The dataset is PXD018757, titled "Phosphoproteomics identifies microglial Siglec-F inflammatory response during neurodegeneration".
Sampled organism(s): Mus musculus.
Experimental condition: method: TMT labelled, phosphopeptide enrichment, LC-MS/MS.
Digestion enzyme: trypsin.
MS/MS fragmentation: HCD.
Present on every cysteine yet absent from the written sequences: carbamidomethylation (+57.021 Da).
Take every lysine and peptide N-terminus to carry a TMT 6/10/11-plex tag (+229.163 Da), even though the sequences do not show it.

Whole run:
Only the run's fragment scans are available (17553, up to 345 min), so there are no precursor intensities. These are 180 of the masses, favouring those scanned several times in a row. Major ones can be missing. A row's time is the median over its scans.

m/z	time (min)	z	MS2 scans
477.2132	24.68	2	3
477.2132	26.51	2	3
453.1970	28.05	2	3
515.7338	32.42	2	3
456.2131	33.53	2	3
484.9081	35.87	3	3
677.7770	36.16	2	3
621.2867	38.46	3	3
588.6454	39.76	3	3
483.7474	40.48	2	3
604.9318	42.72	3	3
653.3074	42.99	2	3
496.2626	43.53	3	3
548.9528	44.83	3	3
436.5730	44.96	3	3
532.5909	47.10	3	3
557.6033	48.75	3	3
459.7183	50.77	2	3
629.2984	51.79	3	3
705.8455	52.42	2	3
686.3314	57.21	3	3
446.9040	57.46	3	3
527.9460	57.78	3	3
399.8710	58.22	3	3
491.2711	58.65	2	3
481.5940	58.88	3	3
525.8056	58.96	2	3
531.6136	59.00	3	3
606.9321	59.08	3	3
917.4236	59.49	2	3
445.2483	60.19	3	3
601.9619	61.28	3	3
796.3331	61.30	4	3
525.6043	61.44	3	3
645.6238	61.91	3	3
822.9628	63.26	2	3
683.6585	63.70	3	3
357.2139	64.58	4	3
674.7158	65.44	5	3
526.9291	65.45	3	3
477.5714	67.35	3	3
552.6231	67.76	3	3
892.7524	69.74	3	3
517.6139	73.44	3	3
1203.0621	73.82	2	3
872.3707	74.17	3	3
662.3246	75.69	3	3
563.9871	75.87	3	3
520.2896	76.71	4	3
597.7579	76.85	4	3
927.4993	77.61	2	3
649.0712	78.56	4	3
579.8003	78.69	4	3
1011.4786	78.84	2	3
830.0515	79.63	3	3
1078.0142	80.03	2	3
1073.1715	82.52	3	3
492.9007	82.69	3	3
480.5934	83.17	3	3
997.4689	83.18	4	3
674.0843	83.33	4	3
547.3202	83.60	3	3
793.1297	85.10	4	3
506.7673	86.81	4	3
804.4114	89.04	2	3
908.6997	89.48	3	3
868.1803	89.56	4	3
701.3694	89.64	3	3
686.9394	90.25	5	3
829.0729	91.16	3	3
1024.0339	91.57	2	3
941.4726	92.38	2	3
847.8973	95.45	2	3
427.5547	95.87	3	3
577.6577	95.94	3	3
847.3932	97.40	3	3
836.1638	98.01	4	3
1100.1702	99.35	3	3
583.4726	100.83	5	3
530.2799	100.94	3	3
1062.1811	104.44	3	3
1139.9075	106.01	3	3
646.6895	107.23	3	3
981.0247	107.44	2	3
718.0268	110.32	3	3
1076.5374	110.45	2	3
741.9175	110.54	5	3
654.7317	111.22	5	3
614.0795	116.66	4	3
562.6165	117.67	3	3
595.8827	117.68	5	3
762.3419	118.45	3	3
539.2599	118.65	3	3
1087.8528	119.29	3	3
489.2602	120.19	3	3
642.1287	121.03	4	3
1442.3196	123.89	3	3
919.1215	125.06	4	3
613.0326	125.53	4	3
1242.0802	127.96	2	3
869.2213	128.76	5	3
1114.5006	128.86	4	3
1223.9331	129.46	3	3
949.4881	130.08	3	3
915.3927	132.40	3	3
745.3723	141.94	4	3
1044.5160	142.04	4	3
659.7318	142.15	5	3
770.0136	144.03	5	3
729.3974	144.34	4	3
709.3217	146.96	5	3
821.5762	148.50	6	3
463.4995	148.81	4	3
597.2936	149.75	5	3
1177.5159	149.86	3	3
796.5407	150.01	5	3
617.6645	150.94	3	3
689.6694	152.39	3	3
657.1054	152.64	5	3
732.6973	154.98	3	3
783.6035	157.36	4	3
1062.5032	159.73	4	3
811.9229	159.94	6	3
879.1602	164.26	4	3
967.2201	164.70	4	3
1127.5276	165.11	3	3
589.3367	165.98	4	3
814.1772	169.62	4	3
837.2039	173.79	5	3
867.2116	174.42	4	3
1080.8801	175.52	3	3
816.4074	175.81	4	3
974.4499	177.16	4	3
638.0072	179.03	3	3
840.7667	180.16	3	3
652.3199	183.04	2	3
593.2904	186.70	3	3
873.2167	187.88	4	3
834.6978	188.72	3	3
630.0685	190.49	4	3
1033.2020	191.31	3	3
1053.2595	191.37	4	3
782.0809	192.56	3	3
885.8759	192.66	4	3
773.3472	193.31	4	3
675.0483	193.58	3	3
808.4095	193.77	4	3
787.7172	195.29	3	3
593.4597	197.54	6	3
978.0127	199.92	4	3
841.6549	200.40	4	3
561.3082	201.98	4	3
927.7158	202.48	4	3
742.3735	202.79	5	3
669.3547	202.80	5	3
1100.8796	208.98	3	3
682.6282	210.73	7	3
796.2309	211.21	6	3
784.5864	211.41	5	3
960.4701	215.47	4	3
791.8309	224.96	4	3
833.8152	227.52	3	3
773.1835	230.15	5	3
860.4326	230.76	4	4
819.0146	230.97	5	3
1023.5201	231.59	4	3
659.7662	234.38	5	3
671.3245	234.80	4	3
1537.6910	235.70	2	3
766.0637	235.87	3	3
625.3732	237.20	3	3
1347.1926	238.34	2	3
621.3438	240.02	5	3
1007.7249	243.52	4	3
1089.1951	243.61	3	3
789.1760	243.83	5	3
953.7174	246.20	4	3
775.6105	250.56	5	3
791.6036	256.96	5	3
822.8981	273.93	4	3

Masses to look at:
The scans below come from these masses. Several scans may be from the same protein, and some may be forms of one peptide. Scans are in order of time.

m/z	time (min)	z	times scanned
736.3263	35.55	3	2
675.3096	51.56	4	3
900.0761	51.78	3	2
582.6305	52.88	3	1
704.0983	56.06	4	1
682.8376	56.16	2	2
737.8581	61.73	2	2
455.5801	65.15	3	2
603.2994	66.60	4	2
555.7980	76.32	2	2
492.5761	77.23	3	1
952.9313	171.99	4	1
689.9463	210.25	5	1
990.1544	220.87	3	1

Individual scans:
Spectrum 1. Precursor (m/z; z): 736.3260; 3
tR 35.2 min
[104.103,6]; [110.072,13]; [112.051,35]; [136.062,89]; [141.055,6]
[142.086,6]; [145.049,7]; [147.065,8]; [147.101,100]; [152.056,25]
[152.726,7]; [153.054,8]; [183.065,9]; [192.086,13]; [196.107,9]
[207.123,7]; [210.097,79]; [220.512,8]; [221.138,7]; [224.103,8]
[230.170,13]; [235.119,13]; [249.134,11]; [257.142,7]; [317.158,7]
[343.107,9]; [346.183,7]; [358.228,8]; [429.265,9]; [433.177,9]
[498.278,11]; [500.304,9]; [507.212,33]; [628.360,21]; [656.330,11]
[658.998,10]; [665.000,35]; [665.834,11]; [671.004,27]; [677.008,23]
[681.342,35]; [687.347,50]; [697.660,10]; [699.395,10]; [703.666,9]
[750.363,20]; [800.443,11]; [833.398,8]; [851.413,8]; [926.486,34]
Interpretation: no peptide assigned

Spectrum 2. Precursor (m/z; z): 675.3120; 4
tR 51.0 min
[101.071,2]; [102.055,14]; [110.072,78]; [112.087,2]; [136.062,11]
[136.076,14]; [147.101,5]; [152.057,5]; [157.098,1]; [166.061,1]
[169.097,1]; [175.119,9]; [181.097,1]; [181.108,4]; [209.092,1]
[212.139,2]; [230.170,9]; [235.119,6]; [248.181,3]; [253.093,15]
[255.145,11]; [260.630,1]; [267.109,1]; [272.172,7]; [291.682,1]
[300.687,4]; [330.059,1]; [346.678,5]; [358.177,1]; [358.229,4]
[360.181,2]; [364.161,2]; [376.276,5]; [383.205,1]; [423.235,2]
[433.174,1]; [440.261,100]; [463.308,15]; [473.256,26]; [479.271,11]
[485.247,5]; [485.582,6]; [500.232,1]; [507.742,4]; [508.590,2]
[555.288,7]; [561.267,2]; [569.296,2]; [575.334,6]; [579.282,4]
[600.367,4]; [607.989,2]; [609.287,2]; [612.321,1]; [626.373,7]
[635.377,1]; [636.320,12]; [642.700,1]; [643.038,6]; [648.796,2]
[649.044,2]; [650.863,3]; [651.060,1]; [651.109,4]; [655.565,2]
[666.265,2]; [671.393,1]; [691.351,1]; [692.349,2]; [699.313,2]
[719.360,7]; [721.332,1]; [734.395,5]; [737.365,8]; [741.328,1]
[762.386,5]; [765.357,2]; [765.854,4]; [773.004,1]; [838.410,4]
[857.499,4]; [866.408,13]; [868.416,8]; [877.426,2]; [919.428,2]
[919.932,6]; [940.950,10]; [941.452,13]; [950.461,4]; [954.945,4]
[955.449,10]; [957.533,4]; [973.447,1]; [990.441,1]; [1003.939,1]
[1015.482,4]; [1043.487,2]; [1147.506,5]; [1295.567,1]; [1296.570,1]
Interpretation: GADYTEPDS(+79.97)PREPPGGAHDPAPR, probability 0.99
Source protein: Voltage-dependent P/Q-type calcium channel subunit alpha-1A (Cacna1a, P97445)
Peak annotations: 175.119 is y1 | 272.172 is y2 | 440.261 is y4 | 555.288 is y5 | 692.349 is y6 | 346.678 is y6 2+ | 877.426 is y9 | 485.247 is y14 3+ | 358.229 is b2 | 473.256 is b3 | 636.320 is b4 | 737.365 is b5 | 866.408 is b6 | 1003.939 is b17 2+ | 255.145 is y2-NH3 | 423.235 is y4-NH3 | 719.360 is b5-H2O | 1147.506 is b9-H3PO4 | 765.357 is b12-H3PO4 2+ | 919.428 is b16-H3PO4 2+ | 954.945 is b17-H3PO4 2+ | 838.410 is a6 | 169.097 is internal PA | 253.093 is internal HD | 383.205 is internal PRE | 102.055 is immonium E | 110.072 is immonium H | 112.087 is immonium R-NH3 | 136.076 is immonium Y | 230.170 is tag ion | 485.582 is y14 3+ iso1

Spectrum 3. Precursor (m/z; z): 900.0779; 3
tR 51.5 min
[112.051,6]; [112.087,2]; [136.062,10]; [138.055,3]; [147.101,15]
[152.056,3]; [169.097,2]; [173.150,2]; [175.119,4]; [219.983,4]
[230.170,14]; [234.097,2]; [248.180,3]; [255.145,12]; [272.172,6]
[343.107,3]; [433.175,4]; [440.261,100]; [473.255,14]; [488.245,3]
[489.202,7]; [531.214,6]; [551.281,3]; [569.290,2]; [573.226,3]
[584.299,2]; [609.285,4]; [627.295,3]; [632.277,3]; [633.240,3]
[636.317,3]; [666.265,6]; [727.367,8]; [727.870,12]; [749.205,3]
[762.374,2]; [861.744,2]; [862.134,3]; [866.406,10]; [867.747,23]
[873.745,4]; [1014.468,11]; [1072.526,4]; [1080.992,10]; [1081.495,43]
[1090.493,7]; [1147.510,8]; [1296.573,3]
Same neutral mass as scan 2, in a different charge state and at about the same time. Shared peaks include scan 2's b3, b4, b6, y1, y2 and y4.
Interpretation: GADYTEPDS(+79.97)PREPPGGAHDPAPR, probability 0.90
Source protein: Voltage-dependent P/Q-type calcium channel subunit alpha-1A (Cacna1a, P97445)
Peak annotations: 175.119 is y1 | 272.172 is y2 | 440.261 is y4 | 727.367 is y14 2+ | 473.255 is b3 | 636.317 is b4 | 866.406 is b6 | 255.145 is y2-NH3 | 1147.510 is b9-H3PO4 | 1080.992 is b19-H3PO4 2+ | 169.097 is internal PA | 633.240 is internal PDS(+79.97)PR | 112.087 is immonium R-NH3 | 230.170 is tag ion | 727.870 is y14 2+ iso1

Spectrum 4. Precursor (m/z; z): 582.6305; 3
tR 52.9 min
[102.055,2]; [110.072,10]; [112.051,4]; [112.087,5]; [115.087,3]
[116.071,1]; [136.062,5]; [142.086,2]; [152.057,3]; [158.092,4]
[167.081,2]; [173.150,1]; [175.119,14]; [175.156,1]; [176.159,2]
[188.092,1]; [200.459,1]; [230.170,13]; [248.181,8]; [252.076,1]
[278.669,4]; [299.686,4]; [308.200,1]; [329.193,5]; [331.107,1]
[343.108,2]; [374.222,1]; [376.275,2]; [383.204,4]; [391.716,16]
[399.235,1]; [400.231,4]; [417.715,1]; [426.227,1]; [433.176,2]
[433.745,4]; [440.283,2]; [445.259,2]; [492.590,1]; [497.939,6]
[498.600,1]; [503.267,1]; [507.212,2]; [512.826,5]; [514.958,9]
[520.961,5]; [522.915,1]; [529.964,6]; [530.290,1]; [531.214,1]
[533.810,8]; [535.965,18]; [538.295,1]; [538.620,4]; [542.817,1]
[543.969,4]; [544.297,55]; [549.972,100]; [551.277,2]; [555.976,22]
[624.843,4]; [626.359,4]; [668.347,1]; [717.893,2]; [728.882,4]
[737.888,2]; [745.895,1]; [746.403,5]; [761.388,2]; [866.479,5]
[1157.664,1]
Interpretation: RAWPGS(+79.97)PERAPGR, probability 0.99
Source protein: Voltage-dependent P/Q-type calcium channel subunit alpha-1A (Cacna1a, P97445)
Peak annotations: 175.119 is y1 | 329.193 is y3 | 400.231 is y4 | 278.669 is y5 2+ | 391.716 is y7 2+ | 399.235 is b5 2+ | 158.092 is y1-NH3 | 383.204 is y4-NH3 | 668.347 is y6-NH3 | 426.227 is y8-H3PO4 2+ | 503.267 is y10-H3PO4 2+ | 440.283 is b2-NH3 | 626.359 is b3-NH3 | 866.479 is b6-H3PO4 | 433.745 is b6-H3PO4 2+ | 624.843 is b9-H3PO4 2+ | 549.972 is prec-H3PO4 3+ | 102.055 is immonium E | 112.087 is immonium R-NH3 | 230.170 is tag ion

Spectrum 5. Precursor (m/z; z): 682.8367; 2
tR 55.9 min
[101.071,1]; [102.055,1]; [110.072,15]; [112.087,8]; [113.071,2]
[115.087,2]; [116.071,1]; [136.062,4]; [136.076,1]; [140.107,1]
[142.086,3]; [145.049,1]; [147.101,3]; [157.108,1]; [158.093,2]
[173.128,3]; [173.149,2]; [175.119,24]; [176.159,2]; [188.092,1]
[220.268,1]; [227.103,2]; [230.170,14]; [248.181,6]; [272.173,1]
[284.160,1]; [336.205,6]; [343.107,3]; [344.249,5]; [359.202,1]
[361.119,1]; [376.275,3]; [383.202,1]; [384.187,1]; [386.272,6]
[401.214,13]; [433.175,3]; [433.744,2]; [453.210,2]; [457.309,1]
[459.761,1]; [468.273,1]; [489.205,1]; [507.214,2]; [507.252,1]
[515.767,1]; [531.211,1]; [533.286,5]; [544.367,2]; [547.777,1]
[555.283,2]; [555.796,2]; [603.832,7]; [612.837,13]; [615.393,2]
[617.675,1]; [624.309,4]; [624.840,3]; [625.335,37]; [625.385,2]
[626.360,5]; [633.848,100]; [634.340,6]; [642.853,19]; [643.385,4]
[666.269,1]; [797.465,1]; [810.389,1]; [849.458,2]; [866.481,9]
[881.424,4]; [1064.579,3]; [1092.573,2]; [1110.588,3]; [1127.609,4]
Interpretation: RAWPGS(+79.97)PER, probability 0.99
Source protein: Voltage-dependent P/Q-type calcium channel subunit alpha-1A (Cacna1a, P97445)
Peak annotations: 175.119 is y1 | 401.214 is y3 | 386.272 is b1 | 457.309 is b2 | 643.385 is b3 | 797.465 is b5 | 157.108 is y1-H2O | 158.093 is y1-NH3 | 383.202 is y3-H2O | 384.187 is y3-NH3 | 624.309 is y6-H3PO4 | 810.389 is y7-H3PO4 | 881.424 is y8-H3PO4 | 626.360 is b3-NH3 | 866.481 is b6-H3PO4 | 433.744 is b6-H3PO4 2+ | 1092.573 is b8-H3PO4 | 615.393 is a3 | 633.848 is prec-H3PO4 2+ | 227.103 is internal PE | 102.055 is immonium E | 112.087 is immonium R-NH3 | 230.170 is tag ion

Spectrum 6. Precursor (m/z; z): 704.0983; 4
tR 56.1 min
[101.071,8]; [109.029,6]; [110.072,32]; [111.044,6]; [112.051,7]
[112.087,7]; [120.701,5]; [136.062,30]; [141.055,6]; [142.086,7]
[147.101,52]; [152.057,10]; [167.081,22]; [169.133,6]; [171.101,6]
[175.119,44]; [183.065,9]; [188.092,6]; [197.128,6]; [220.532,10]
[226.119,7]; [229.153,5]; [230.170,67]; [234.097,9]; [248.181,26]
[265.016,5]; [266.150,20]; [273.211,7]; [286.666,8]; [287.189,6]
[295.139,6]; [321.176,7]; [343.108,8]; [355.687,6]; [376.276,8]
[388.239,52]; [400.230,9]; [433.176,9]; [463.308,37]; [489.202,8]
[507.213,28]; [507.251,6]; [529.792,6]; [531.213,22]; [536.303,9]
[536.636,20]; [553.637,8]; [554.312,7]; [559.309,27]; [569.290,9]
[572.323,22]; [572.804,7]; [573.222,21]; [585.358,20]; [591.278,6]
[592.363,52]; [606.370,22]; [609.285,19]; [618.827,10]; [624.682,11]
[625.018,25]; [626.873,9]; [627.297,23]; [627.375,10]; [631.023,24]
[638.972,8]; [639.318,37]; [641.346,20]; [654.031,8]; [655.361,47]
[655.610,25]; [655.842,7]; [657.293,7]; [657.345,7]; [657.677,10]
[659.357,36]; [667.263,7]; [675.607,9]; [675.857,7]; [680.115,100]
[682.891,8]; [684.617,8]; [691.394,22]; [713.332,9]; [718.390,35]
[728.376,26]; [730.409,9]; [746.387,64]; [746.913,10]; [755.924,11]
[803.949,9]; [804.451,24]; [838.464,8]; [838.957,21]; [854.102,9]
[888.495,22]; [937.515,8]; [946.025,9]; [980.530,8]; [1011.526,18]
Interpretation: GTPSSSPVS(+79.97)PQES(+79.97)PKHESK, probability 0.98
Source protein: Sorbin and SH3 domain-containing protein 1 (Sorbs1, Q62417)
Peak annotations: 376.276 is y1 | 463.308 is y2 | 592.363 is y6 2+ | 675.857 is y7 2+ | 287.189 is b1 | 388.239 is b2 | 572.323 is b4 | 659.357 is b5 | 746.387 is b6 | 626.873 is y7-H3PO4 2+ | 691.394 is y8-H3PO4 2+ | 803.949 is y10-H3PO4 2+ | 554.312 is b4-H2O | 641.346 is b5-H2O | 728.376 is b6-H2O | 1011.526 is b9-H3PO4 | 718.390 is a6 | 101.071 is immonium Q | 110.072 is immonium H | 230.170 is tag ion | 627.375 is y7-H3PO4 2+ iso1

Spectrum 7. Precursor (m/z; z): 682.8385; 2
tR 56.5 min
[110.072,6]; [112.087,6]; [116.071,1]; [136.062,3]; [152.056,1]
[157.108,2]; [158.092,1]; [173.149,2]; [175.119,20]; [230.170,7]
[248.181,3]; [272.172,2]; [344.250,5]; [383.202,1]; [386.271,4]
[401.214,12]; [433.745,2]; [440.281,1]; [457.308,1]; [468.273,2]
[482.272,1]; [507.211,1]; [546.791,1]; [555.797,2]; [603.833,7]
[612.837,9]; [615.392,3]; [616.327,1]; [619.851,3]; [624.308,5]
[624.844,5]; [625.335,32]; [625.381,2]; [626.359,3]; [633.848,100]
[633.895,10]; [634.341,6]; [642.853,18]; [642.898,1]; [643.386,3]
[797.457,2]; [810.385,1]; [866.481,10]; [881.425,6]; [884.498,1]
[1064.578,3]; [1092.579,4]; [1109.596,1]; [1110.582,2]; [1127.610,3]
The same precursor as scan 5. Shared peaks include scan 5's b1, b2, b3, b5, y1 and y3.
Interpretation: RAWPGS(+79.97)PER, probability 0.99
Source protein: Voltage-dependent P/Q-type calcium channel subunit alpha-1A (Cacna1a, P97445)
Peak annotations: 175.119 is y1 | 401.214 is y3 | 386.271 is b1 | 457.308 is b2 | 643.386 is b3 | 797.457 is b5 | 157.108 is y1-H2O | 158.092 is y1-NH3 | 383.202 is y3-H2O | 624.308 is y6-H3PO4 | 810.385 is y7-H3PO4 | 881.425 is y8-H3PO4 | 440.281 is b2-NH3 | 625.381 is b3-H2O | 626.359 is b3-NH3 | 866.481 is b6-H3PO4 | 433.745 is b6-H3PO4 2+ | 482.272 is b7-H3PO4 2+ | 1092.579 is b8-H3PO4 | 546.791 is b8-H3PO4 2+ | 615.392 is a3 | 633.848 is prec-H3PO4 2+ | 112.087 is immonium R-NH3 | 230.170 is tag ion

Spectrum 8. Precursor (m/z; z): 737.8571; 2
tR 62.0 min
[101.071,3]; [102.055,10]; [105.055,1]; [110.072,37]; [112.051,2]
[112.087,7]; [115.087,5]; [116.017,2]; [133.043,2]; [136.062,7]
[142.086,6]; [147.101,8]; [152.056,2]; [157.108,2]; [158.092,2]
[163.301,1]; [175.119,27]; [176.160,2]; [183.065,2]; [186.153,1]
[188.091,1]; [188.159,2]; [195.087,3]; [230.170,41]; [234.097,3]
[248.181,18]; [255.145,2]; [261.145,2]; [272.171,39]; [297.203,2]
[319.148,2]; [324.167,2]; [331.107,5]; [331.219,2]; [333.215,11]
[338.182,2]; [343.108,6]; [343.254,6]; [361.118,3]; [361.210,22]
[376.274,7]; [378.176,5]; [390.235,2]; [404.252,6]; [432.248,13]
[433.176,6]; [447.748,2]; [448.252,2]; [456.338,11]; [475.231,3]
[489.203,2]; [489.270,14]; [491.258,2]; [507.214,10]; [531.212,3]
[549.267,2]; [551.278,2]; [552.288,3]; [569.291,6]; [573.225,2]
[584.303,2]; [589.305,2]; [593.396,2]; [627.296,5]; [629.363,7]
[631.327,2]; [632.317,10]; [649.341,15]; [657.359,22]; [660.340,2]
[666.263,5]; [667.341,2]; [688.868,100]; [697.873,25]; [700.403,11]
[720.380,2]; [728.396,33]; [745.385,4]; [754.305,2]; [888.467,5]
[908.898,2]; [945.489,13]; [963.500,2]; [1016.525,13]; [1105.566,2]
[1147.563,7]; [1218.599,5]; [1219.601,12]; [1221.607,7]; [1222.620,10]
Interpretation: MAGPAAPPGGS(+79.97)PR, probability 0.99
Source protein: Voltage-dependent P/Q-type calcium channel subunit alpha-1A (Cacna1a, P97445)
Peak annotations: 175.119 is y1 | 272.171 is y2 | 361.210 is b1 | 432.248 is b2 | 489.270 is b3 | 657.359 is b5 | 728.396 is b6 | 157.108 is y1-H2O | 158.092 is y1-NH3 | 255.145 is y2-NH3 | 552.288 is y6-H3PO4 | 649.341 is y7-H3PO4 | 720.380 is y8-H3PO4 | 888.467 is y10-H3PO4 | 945.489 is y11-H3PO4 | 1016.525 is y12-H3PO4 | 1105.566 is b11-H3PO4 | 333.215 is a1 | 404.252 is a2 | 629.363 is a5 | 700.403 is a6 | 688.868 is prec-H3PO4 2+ | 491.258 is internal PAAPPG | 112.087 is immonium R-NH3 | 230.170 is tag ion

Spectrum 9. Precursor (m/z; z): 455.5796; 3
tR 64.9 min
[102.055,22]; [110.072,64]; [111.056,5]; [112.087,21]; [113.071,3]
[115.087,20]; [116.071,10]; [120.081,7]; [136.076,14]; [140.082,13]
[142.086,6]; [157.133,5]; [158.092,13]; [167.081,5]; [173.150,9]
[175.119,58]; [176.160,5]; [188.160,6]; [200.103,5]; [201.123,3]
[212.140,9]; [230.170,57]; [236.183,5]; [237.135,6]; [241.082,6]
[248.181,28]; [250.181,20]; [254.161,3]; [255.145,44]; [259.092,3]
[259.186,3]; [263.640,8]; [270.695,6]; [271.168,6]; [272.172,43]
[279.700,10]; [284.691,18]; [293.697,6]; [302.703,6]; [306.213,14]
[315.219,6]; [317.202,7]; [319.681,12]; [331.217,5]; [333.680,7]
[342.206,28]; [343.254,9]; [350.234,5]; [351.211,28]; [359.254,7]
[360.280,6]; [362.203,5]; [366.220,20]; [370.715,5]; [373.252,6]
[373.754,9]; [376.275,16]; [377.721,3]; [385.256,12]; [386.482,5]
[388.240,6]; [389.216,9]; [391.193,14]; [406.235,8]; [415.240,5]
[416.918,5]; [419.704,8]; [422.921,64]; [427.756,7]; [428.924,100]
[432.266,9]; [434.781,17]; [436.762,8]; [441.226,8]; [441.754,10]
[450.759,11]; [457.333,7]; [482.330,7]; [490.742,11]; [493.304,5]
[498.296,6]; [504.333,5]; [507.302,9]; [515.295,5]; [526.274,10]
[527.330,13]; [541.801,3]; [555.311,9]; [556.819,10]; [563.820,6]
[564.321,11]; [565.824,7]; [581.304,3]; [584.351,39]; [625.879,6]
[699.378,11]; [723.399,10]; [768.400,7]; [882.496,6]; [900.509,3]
Interpretation: LRS(+79.97)DGAAIPR, probability 0.99
Source protein: SLIT-ROBO Rho GTPase-activating protein 3 (Srgap3, Q812A2)
Peak annotations: 175.119 is y1 | 272.172 is y2 | 385.256 is y3 | 527.330 is y5 | 584.351 is y6 | 699.378 is y7 | 343.254 is b1 | 250.181 is b2 2+ | 333.680 is b3 2+ | 391.193 is b4 2+ | 419.704 is b5 2+ | 490.742 is b7 2+ | 158.092 is y1-NH3 | 254.161 is y2-H2O | 255.145 is y2-NH3 | 768.400 is y8-H3PO4 | 482.330 is b2-NH3 | 284.691 is b3-H3PO4 2+ | 342.206 is b4-H3PO4 2+ | 370.715 is b5-H3PO4 2+ | 406.235 is b6-H3PO4 2+ | 882.496 is b7-H3PO4 | 441.754 is b7-H3PO4 2+ | 498.296 is b8-H3PO4 2+ | 422.921 is prec-H3PO4 3+ | 200.103 is internal GAA | 112.087 is immonium R-NH3 | 230.170 is tag ion

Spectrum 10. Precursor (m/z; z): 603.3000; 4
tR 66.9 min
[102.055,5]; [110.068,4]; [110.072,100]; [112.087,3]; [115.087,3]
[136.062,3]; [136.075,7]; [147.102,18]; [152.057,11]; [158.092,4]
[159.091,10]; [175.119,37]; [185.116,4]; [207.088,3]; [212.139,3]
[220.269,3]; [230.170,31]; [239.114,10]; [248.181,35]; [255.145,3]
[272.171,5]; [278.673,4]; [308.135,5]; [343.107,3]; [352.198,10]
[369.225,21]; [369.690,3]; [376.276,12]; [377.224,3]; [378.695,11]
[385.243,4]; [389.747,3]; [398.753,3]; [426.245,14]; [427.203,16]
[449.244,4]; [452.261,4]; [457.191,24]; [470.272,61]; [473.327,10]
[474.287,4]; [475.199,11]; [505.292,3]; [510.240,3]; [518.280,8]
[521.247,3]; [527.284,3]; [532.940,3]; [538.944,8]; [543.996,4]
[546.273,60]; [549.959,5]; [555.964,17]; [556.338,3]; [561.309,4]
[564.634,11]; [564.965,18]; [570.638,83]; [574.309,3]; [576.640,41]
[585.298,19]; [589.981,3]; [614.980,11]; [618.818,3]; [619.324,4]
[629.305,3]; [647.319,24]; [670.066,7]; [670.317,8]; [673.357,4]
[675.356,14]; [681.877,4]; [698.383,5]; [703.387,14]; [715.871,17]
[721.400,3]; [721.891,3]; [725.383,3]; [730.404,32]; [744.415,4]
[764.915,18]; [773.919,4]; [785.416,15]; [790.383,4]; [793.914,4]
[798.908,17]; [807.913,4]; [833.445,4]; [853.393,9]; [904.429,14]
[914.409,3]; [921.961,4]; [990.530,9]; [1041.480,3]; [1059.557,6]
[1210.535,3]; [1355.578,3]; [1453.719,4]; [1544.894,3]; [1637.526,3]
Interpretation: SGGDTHS(+79.97)PPRGLGPSIDTPPR, probability 0.99
Source protein: SLIT-ROBO Rho GTPase-activating protein 3 (Srgap3, Q812A2)
Peak annotations: 175.119 is y1 | 272.171 is y2 | 369.225 is y3 | 185.116 is y3 2+ | 470.272 is y4 | 585.298 is y5 | 698.383 is y6 | 785.416 is y7 | 681.877 is y13 2+ | 730.404 is y14 2+ | 546.273 is b4 | 647.319 is b5 | 510.240 is b13 3+ | 158.092 is y1-NH3 | 255.145 is y2-NH3 | 352.198 is y3-NH3 | 452.261 is y4-H2O | 518.280 is y10-NH3 2+ | 721.400 is y14-H2O 2+ | 721.891 is y14-NH3 2+ | 764.915 is y15-H3PO4 2+ | 833.445 is y16-H3PO4 2+ | 629.305 is b5-H2O | 853.393 is b7-H3PO4 | 427.203 is b7-H3PO4 2+ | 715.871 is b13-H3PO4 2+ | 807.913 is b15-H3PO4 2+ | 921.961 is b17-H3PO4 2+ | 619.324 is a5 | 239.114 is internal TH | 110.072 is immonium H | 112.087 is immonium R-NH3 | 230.170 is tag ion

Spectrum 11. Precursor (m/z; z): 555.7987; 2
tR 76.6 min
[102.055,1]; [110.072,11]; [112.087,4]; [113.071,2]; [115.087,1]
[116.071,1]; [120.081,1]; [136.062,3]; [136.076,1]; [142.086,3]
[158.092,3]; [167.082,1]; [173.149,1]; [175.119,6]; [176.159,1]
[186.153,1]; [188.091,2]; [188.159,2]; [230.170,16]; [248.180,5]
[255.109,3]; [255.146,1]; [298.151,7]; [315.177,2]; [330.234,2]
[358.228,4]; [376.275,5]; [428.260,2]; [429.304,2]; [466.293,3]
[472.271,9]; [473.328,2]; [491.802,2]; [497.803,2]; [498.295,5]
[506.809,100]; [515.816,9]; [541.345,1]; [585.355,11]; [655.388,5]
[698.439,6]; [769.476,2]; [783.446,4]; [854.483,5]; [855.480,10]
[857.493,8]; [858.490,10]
Interpretation: QNLLAS(+79.97)R, probability 0.98
Source protein: Voltage-dependent P/Q-type calcium channel subunit alpha-1A (Cacna1a, P97445) (or a close relative)
Peak annotations: 175.119 is y1 | 358.228 is b1 | 472.271 is b2 | 585.355 is b3 | 698.439 is b4 | 769.476 is b5 | 158.092 is y1-NH3 | 315.177 is y3-H3PO4 | 428.260 is y4-H3PO4 | 255.109 is y4-NH3 2+ | 541.345 is y5-H3PO4 | 655.388 is y6-H3PO4 | 330.234 is a1 | 506.809 is prec-H3PO4 2+ | 112.087 is immonium R-NH3 | 230.170 is tag ion

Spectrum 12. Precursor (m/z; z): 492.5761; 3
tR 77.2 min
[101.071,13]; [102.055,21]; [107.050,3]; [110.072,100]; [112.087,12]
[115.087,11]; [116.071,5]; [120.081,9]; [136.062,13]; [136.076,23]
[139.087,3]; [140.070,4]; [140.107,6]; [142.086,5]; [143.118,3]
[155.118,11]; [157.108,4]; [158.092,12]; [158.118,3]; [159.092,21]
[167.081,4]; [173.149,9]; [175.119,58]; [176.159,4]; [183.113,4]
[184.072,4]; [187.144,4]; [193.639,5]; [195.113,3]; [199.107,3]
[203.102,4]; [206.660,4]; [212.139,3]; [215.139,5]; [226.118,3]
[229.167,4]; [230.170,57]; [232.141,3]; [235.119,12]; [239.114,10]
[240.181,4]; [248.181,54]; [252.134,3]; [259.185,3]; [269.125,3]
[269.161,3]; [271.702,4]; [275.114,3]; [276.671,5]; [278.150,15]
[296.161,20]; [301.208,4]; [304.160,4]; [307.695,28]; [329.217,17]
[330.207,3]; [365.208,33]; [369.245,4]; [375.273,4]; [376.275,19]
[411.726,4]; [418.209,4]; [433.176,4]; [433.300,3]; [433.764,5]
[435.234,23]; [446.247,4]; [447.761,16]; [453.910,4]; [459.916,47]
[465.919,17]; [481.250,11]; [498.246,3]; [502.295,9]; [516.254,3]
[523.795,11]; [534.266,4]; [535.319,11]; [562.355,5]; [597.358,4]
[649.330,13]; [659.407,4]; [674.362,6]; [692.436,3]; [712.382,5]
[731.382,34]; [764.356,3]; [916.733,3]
Interpretation: RLDDYS(+79.97)LER, probability 0.95
Source protein: Voltage-dependent P/Q-type calcium channel subunit alpha-1A (Cacna1a, P97445)
Peak annotations: 175.119 is y1 | 304.160 is y2 | 193.639 is b1 2+ | 307.695 is b3 2+ | 365.208 is b4 2+ | 157.108 is y1-H2O | 158.092 is y1-NH3 | 649.330 is y5-H3PO4 | 764.356 is y6-H3PO4 | 597.358 is b3-NH3 | 712.382 is b4-NH3 | 481.250 is b6-H3PO4 2+ | 459.916 is prec-H3PO4 3+ | 102.055 is immonium E | 112.087 is immonium R-NH3 | 136.076 is immonium Y | 230.170 is tag ion

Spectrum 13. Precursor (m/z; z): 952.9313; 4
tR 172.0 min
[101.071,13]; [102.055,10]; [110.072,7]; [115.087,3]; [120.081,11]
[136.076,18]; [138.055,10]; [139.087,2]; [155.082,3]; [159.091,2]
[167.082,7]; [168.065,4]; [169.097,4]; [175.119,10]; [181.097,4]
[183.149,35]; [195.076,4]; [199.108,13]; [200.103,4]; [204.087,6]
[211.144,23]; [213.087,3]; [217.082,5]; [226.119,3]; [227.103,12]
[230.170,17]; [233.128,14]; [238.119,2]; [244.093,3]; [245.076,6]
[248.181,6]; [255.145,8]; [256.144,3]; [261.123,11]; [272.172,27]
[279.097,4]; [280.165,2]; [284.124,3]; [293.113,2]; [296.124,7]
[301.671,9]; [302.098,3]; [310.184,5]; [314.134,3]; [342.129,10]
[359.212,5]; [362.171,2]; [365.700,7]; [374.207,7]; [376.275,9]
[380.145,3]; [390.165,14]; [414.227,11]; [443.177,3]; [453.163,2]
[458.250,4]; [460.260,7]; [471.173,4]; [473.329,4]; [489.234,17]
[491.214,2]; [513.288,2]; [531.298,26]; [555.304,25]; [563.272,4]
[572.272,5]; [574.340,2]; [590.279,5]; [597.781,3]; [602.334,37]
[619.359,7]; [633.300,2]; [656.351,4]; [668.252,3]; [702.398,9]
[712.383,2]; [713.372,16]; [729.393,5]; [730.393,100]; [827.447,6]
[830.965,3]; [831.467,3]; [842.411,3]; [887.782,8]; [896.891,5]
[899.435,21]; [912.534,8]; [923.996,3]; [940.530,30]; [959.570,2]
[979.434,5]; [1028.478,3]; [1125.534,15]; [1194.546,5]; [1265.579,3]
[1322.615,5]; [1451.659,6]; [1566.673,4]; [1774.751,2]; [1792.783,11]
Interpretation: ETAAQPLPLYDTPYEPEDEGAS(+79.97)PEGEGTPWPR, probability 0.99
Source protein: SH2 domain-containing adapter protein F (Shf, Q8CG80)
Peak annotations: 175.119 is y1 | 272.172 is y2 | 458.250 is y3 | 555.304 is y4 | 656.351 is y5 | 713.372 is y6 | 842.411 is y7 | 899.435 is y8 | 1028.478 is y9 | 1125.534 is y10 | 563.272 is y10 2+ | 359.212 is b1 | 460.260 is b2 | 531.298 is b3 | 602.334 is b4 | 730.393 is b5 | 827.447 is b6 | 940.530 is b7 | 255.145 is y2-NH3 | 1194.546 is y11-H3PO4 | 597.781 is y11-H3PO4 2+ | 1265.579 is y12-H3PO4 | 633.300 is y12-H3PO4 2+ | 1322.615 is y13-H3PO4 | 1451.659 is y14-H3PO4 | 1566.673 is y15-H3PO4 | 1792.783 is y17-H3PO4 | 896.891 is y17-H3PO4 2+ | 513.288 is b3-H2O | 712.383 is b5-H2O | 574.340 is a4 | 702.398 is a5 | 912.534 is a7 | 181.097 is internal TP-H2O | 183.149 is internal PL-CO | 199.108 is internal TP | 200.103 is internal AQ | 211.144 is internal PL | 217.082 is internal DT | 226.119 is internal QP | 227.103 is internal EP | 233.128 is internal PY-CO | 244.093 is internal GEG | 245.076 is internal ED | 261.123 is internal PY | 279.097 is internal YD | 284.124 is internal PEG | 293.113 is internal YE | 296.124 is internal DTP-H2O | 302.098 is internal DEG | 314.134 is internal DTP | 342.129 is internal PED | 362.171 is internal TPY | 374.207 is internal PLY | 380.145 is internal YDT | 390.165 is internal PYE | 471.173 is internal EPED | 489.234 is internal PLYD | 491.214 is internal TPYE | 590.279 is internal PLYDT | 101.071 is immonium Q | 102.055 is immonium E | 136.076 is immonium Y | 159.091 is immonium W | 230.170 is tag ion

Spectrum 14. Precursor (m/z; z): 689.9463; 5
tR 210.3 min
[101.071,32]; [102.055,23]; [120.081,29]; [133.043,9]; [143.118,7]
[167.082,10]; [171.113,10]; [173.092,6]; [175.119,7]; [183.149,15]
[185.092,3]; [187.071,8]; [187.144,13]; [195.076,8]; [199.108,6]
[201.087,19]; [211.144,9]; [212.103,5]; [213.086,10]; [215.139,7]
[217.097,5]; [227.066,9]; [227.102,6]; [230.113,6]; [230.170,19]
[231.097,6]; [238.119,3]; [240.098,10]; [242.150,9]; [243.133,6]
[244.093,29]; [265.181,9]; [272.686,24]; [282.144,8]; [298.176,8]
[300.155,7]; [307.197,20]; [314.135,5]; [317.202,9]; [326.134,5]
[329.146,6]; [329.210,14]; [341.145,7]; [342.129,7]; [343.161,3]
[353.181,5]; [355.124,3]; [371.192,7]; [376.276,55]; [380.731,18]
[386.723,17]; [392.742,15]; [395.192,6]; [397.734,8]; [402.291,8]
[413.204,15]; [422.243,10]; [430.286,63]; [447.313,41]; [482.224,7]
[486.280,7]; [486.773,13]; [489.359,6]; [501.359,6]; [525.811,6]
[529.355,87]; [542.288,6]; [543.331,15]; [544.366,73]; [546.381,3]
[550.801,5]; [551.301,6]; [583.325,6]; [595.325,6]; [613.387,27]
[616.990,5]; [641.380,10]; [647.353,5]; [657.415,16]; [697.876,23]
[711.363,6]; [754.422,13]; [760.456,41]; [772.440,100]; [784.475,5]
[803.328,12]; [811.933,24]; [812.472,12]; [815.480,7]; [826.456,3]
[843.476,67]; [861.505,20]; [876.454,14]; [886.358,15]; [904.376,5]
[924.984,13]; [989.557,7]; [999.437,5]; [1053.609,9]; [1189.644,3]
Interpretation: SLVQDAPLSDCTETIEGLAEQTFS(+79.97)PAK, probability 0.99
Source protein: Alpha-adducin (Add1, E9Q1K3)
Peak annotations: 376.276 is y1 | 447.313 is y2 | 544.366 is y3 | 272.686 is y3 2+ | 711.363 is y4 | 317.202 is b1 | 430.286 is b2 | 529.355 is b3 | 657.415 is b4 | 772.440 is b5 | 843.476 is b6 | 1053.609 is b8 | 613.387 is y4-H3PO4 | 307.197 is y4-H3PO4 2+ | 760.456 is y5-H3PO4 | 380.731 is y5-H3PO4 2+ | 861.505 is y6-H3PO4 | 989.557 is y7-H3PO4 | 1189.644 is y9-H3PO4 | 595.325 is y9-H3PO4 2+ | 754.422 is b5-H2O | 826.456 is b6-NH3 | 402.291 is a2 | 501.359 is a3 | 815.480 is a6 | 143.118 is internal GL-CO | 171.113 is internal GL | 173.092 is internal AE-CO | 183.149 is internal PL-CO | 187.071 is internal DA | 187.144 is internal TI-CO | 201.087 is internal AE | 211.144 is internal PL | 212.103 is internal QT-H2O | 213.086 is internal TE-H2O | 215.139 is internal TI | 230.113 is internal QT | 231.097 is internal TE | 242.150 is internal GLA | 243.133 is internal IE | 244.093 is internal QD | 282.144 is internal IEG-H2O | 298.176 is internal PLS | 300.155 is internal IEG | 329.146 is internal AEQ | 343.161 is internal VQD | 371.192 is internal EGLA | 413.204 is internal PLSD | 101.071 is immonium Q | 102.055 is immonium E | 120.081 is immonium F | 133.043 is immonium C(cam) | 230.170 is tag ion

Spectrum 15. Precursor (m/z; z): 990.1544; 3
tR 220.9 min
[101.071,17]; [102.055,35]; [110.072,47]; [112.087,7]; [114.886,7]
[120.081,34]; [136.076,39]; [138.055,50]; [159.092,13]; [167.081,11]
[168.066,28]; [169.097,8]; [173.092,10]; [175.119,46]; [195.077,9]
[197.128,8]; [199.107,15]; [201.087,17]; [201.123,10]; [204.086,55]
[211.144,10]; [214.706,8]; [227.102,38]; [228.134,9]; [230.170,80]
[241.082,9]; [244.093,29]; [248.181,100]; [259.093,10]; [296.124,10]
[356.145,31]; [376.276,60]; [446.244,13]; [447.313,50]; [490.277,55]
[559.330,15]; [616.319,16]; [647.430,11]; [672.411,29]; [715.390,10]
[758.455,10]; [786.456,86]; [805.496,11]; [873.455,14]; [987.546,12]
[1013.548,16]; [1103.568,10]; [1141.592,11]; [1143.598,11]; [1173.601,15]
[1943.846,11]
Interpretation: TDLLNPEEAEDQLADIASVGS(+79.97)PFAR selected as M+1, probability 0.90
Source protein: Voltage-dependent P/Q-type calcium channel subunit alpha-1A (Cacna1a, P97445)
Peak annotations: 175.119 is y1 | 490.277 is y4 | 446.244 is b2 | 559.330 is b3 | 672.411 is b4 | 786.456 is b5 | 1141.592 is b8 | 616.319 is y6-H3PO4 | 715.390 is y7-H3PO4 | 873.455 is y9-H3PO4 | 758.455 is a5 | 356.145 is internal PEE | 101.071 is immonium Q | 102.055 is immonium E | 112.087 is immonium R-NH3 | 120.081 is immonium F | 230.170 is tag ion

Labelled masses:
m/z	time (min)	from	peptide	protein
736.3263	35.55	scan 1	not assigned	-
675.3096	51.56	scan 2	GADYTEPDS(+79.97)PREPPGGAHDPAPR	Cacna1a
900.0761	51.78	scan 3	GADYTEPDS(+79.97)PREPPGGAHDPAPR	Cacna1a
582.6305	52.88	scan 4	RAWPGS(+79.97)PERAPGR	Cacna1a
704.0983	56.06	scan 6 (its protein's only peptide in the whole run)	GTPSSSPVS(+79.97)PQES(+79.97)PKHESK	Sorbs1 (rests on one peptide)
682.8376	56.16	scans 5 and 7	RAWPGS(+79.97)PER	Cacna1a
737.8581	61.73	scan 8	MAGPAAPPGGS(+79.97)PR	Cacna1a
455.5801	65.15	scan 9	LRS(+79.97)DGAAIPR	Srgap3
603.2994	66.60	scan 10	SGGDTHS(+79.97)PPRGLGPSIDTPPR	Srgap3
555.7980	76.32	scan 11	QNLLAS(+79.97)R	Cacna1a (or a close relative)
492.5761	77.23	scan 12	RLDDYS(+79.97)LER	Cacna1a
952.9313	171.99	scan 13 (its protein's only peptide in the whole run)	ETAAQPLPLYDTPYEPEDEGAS(+79.97)PEGEGTPWPR	Shf (rests on one peptide)
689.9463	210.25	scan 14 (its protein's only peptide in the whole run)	SLVQDAPLSDCTETIEGLAEQTFS(+79.97)PAK	Add1 (rests on one peptide)
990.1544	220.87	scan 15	TDLLNPEEAEDQLADIASVGS(+79.97)PFAR selected as M+1	Cacna1a

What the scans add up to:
- Scans 2, 3, 4, 5, 7, 8, 11, 12 and 15: 7 peptides of Voltage-dependent P/Q-type calcium channel subunit alpha-1A (Cacna1a, P97445). These scans cover residues 433-457, 787-793, 862-874, 2086-2094, 2263-2275 and 2295-2317 of its 2368 residues. 1 of the peptides could also come from a close relative.
- Scans 9 and 10: 2 peptides of SLIT-ROBO Rho GTPase-activating protein 3 (Srgap3, Q812A2). These scans cover residues 856-865 and 868-888 of its 1099 residues.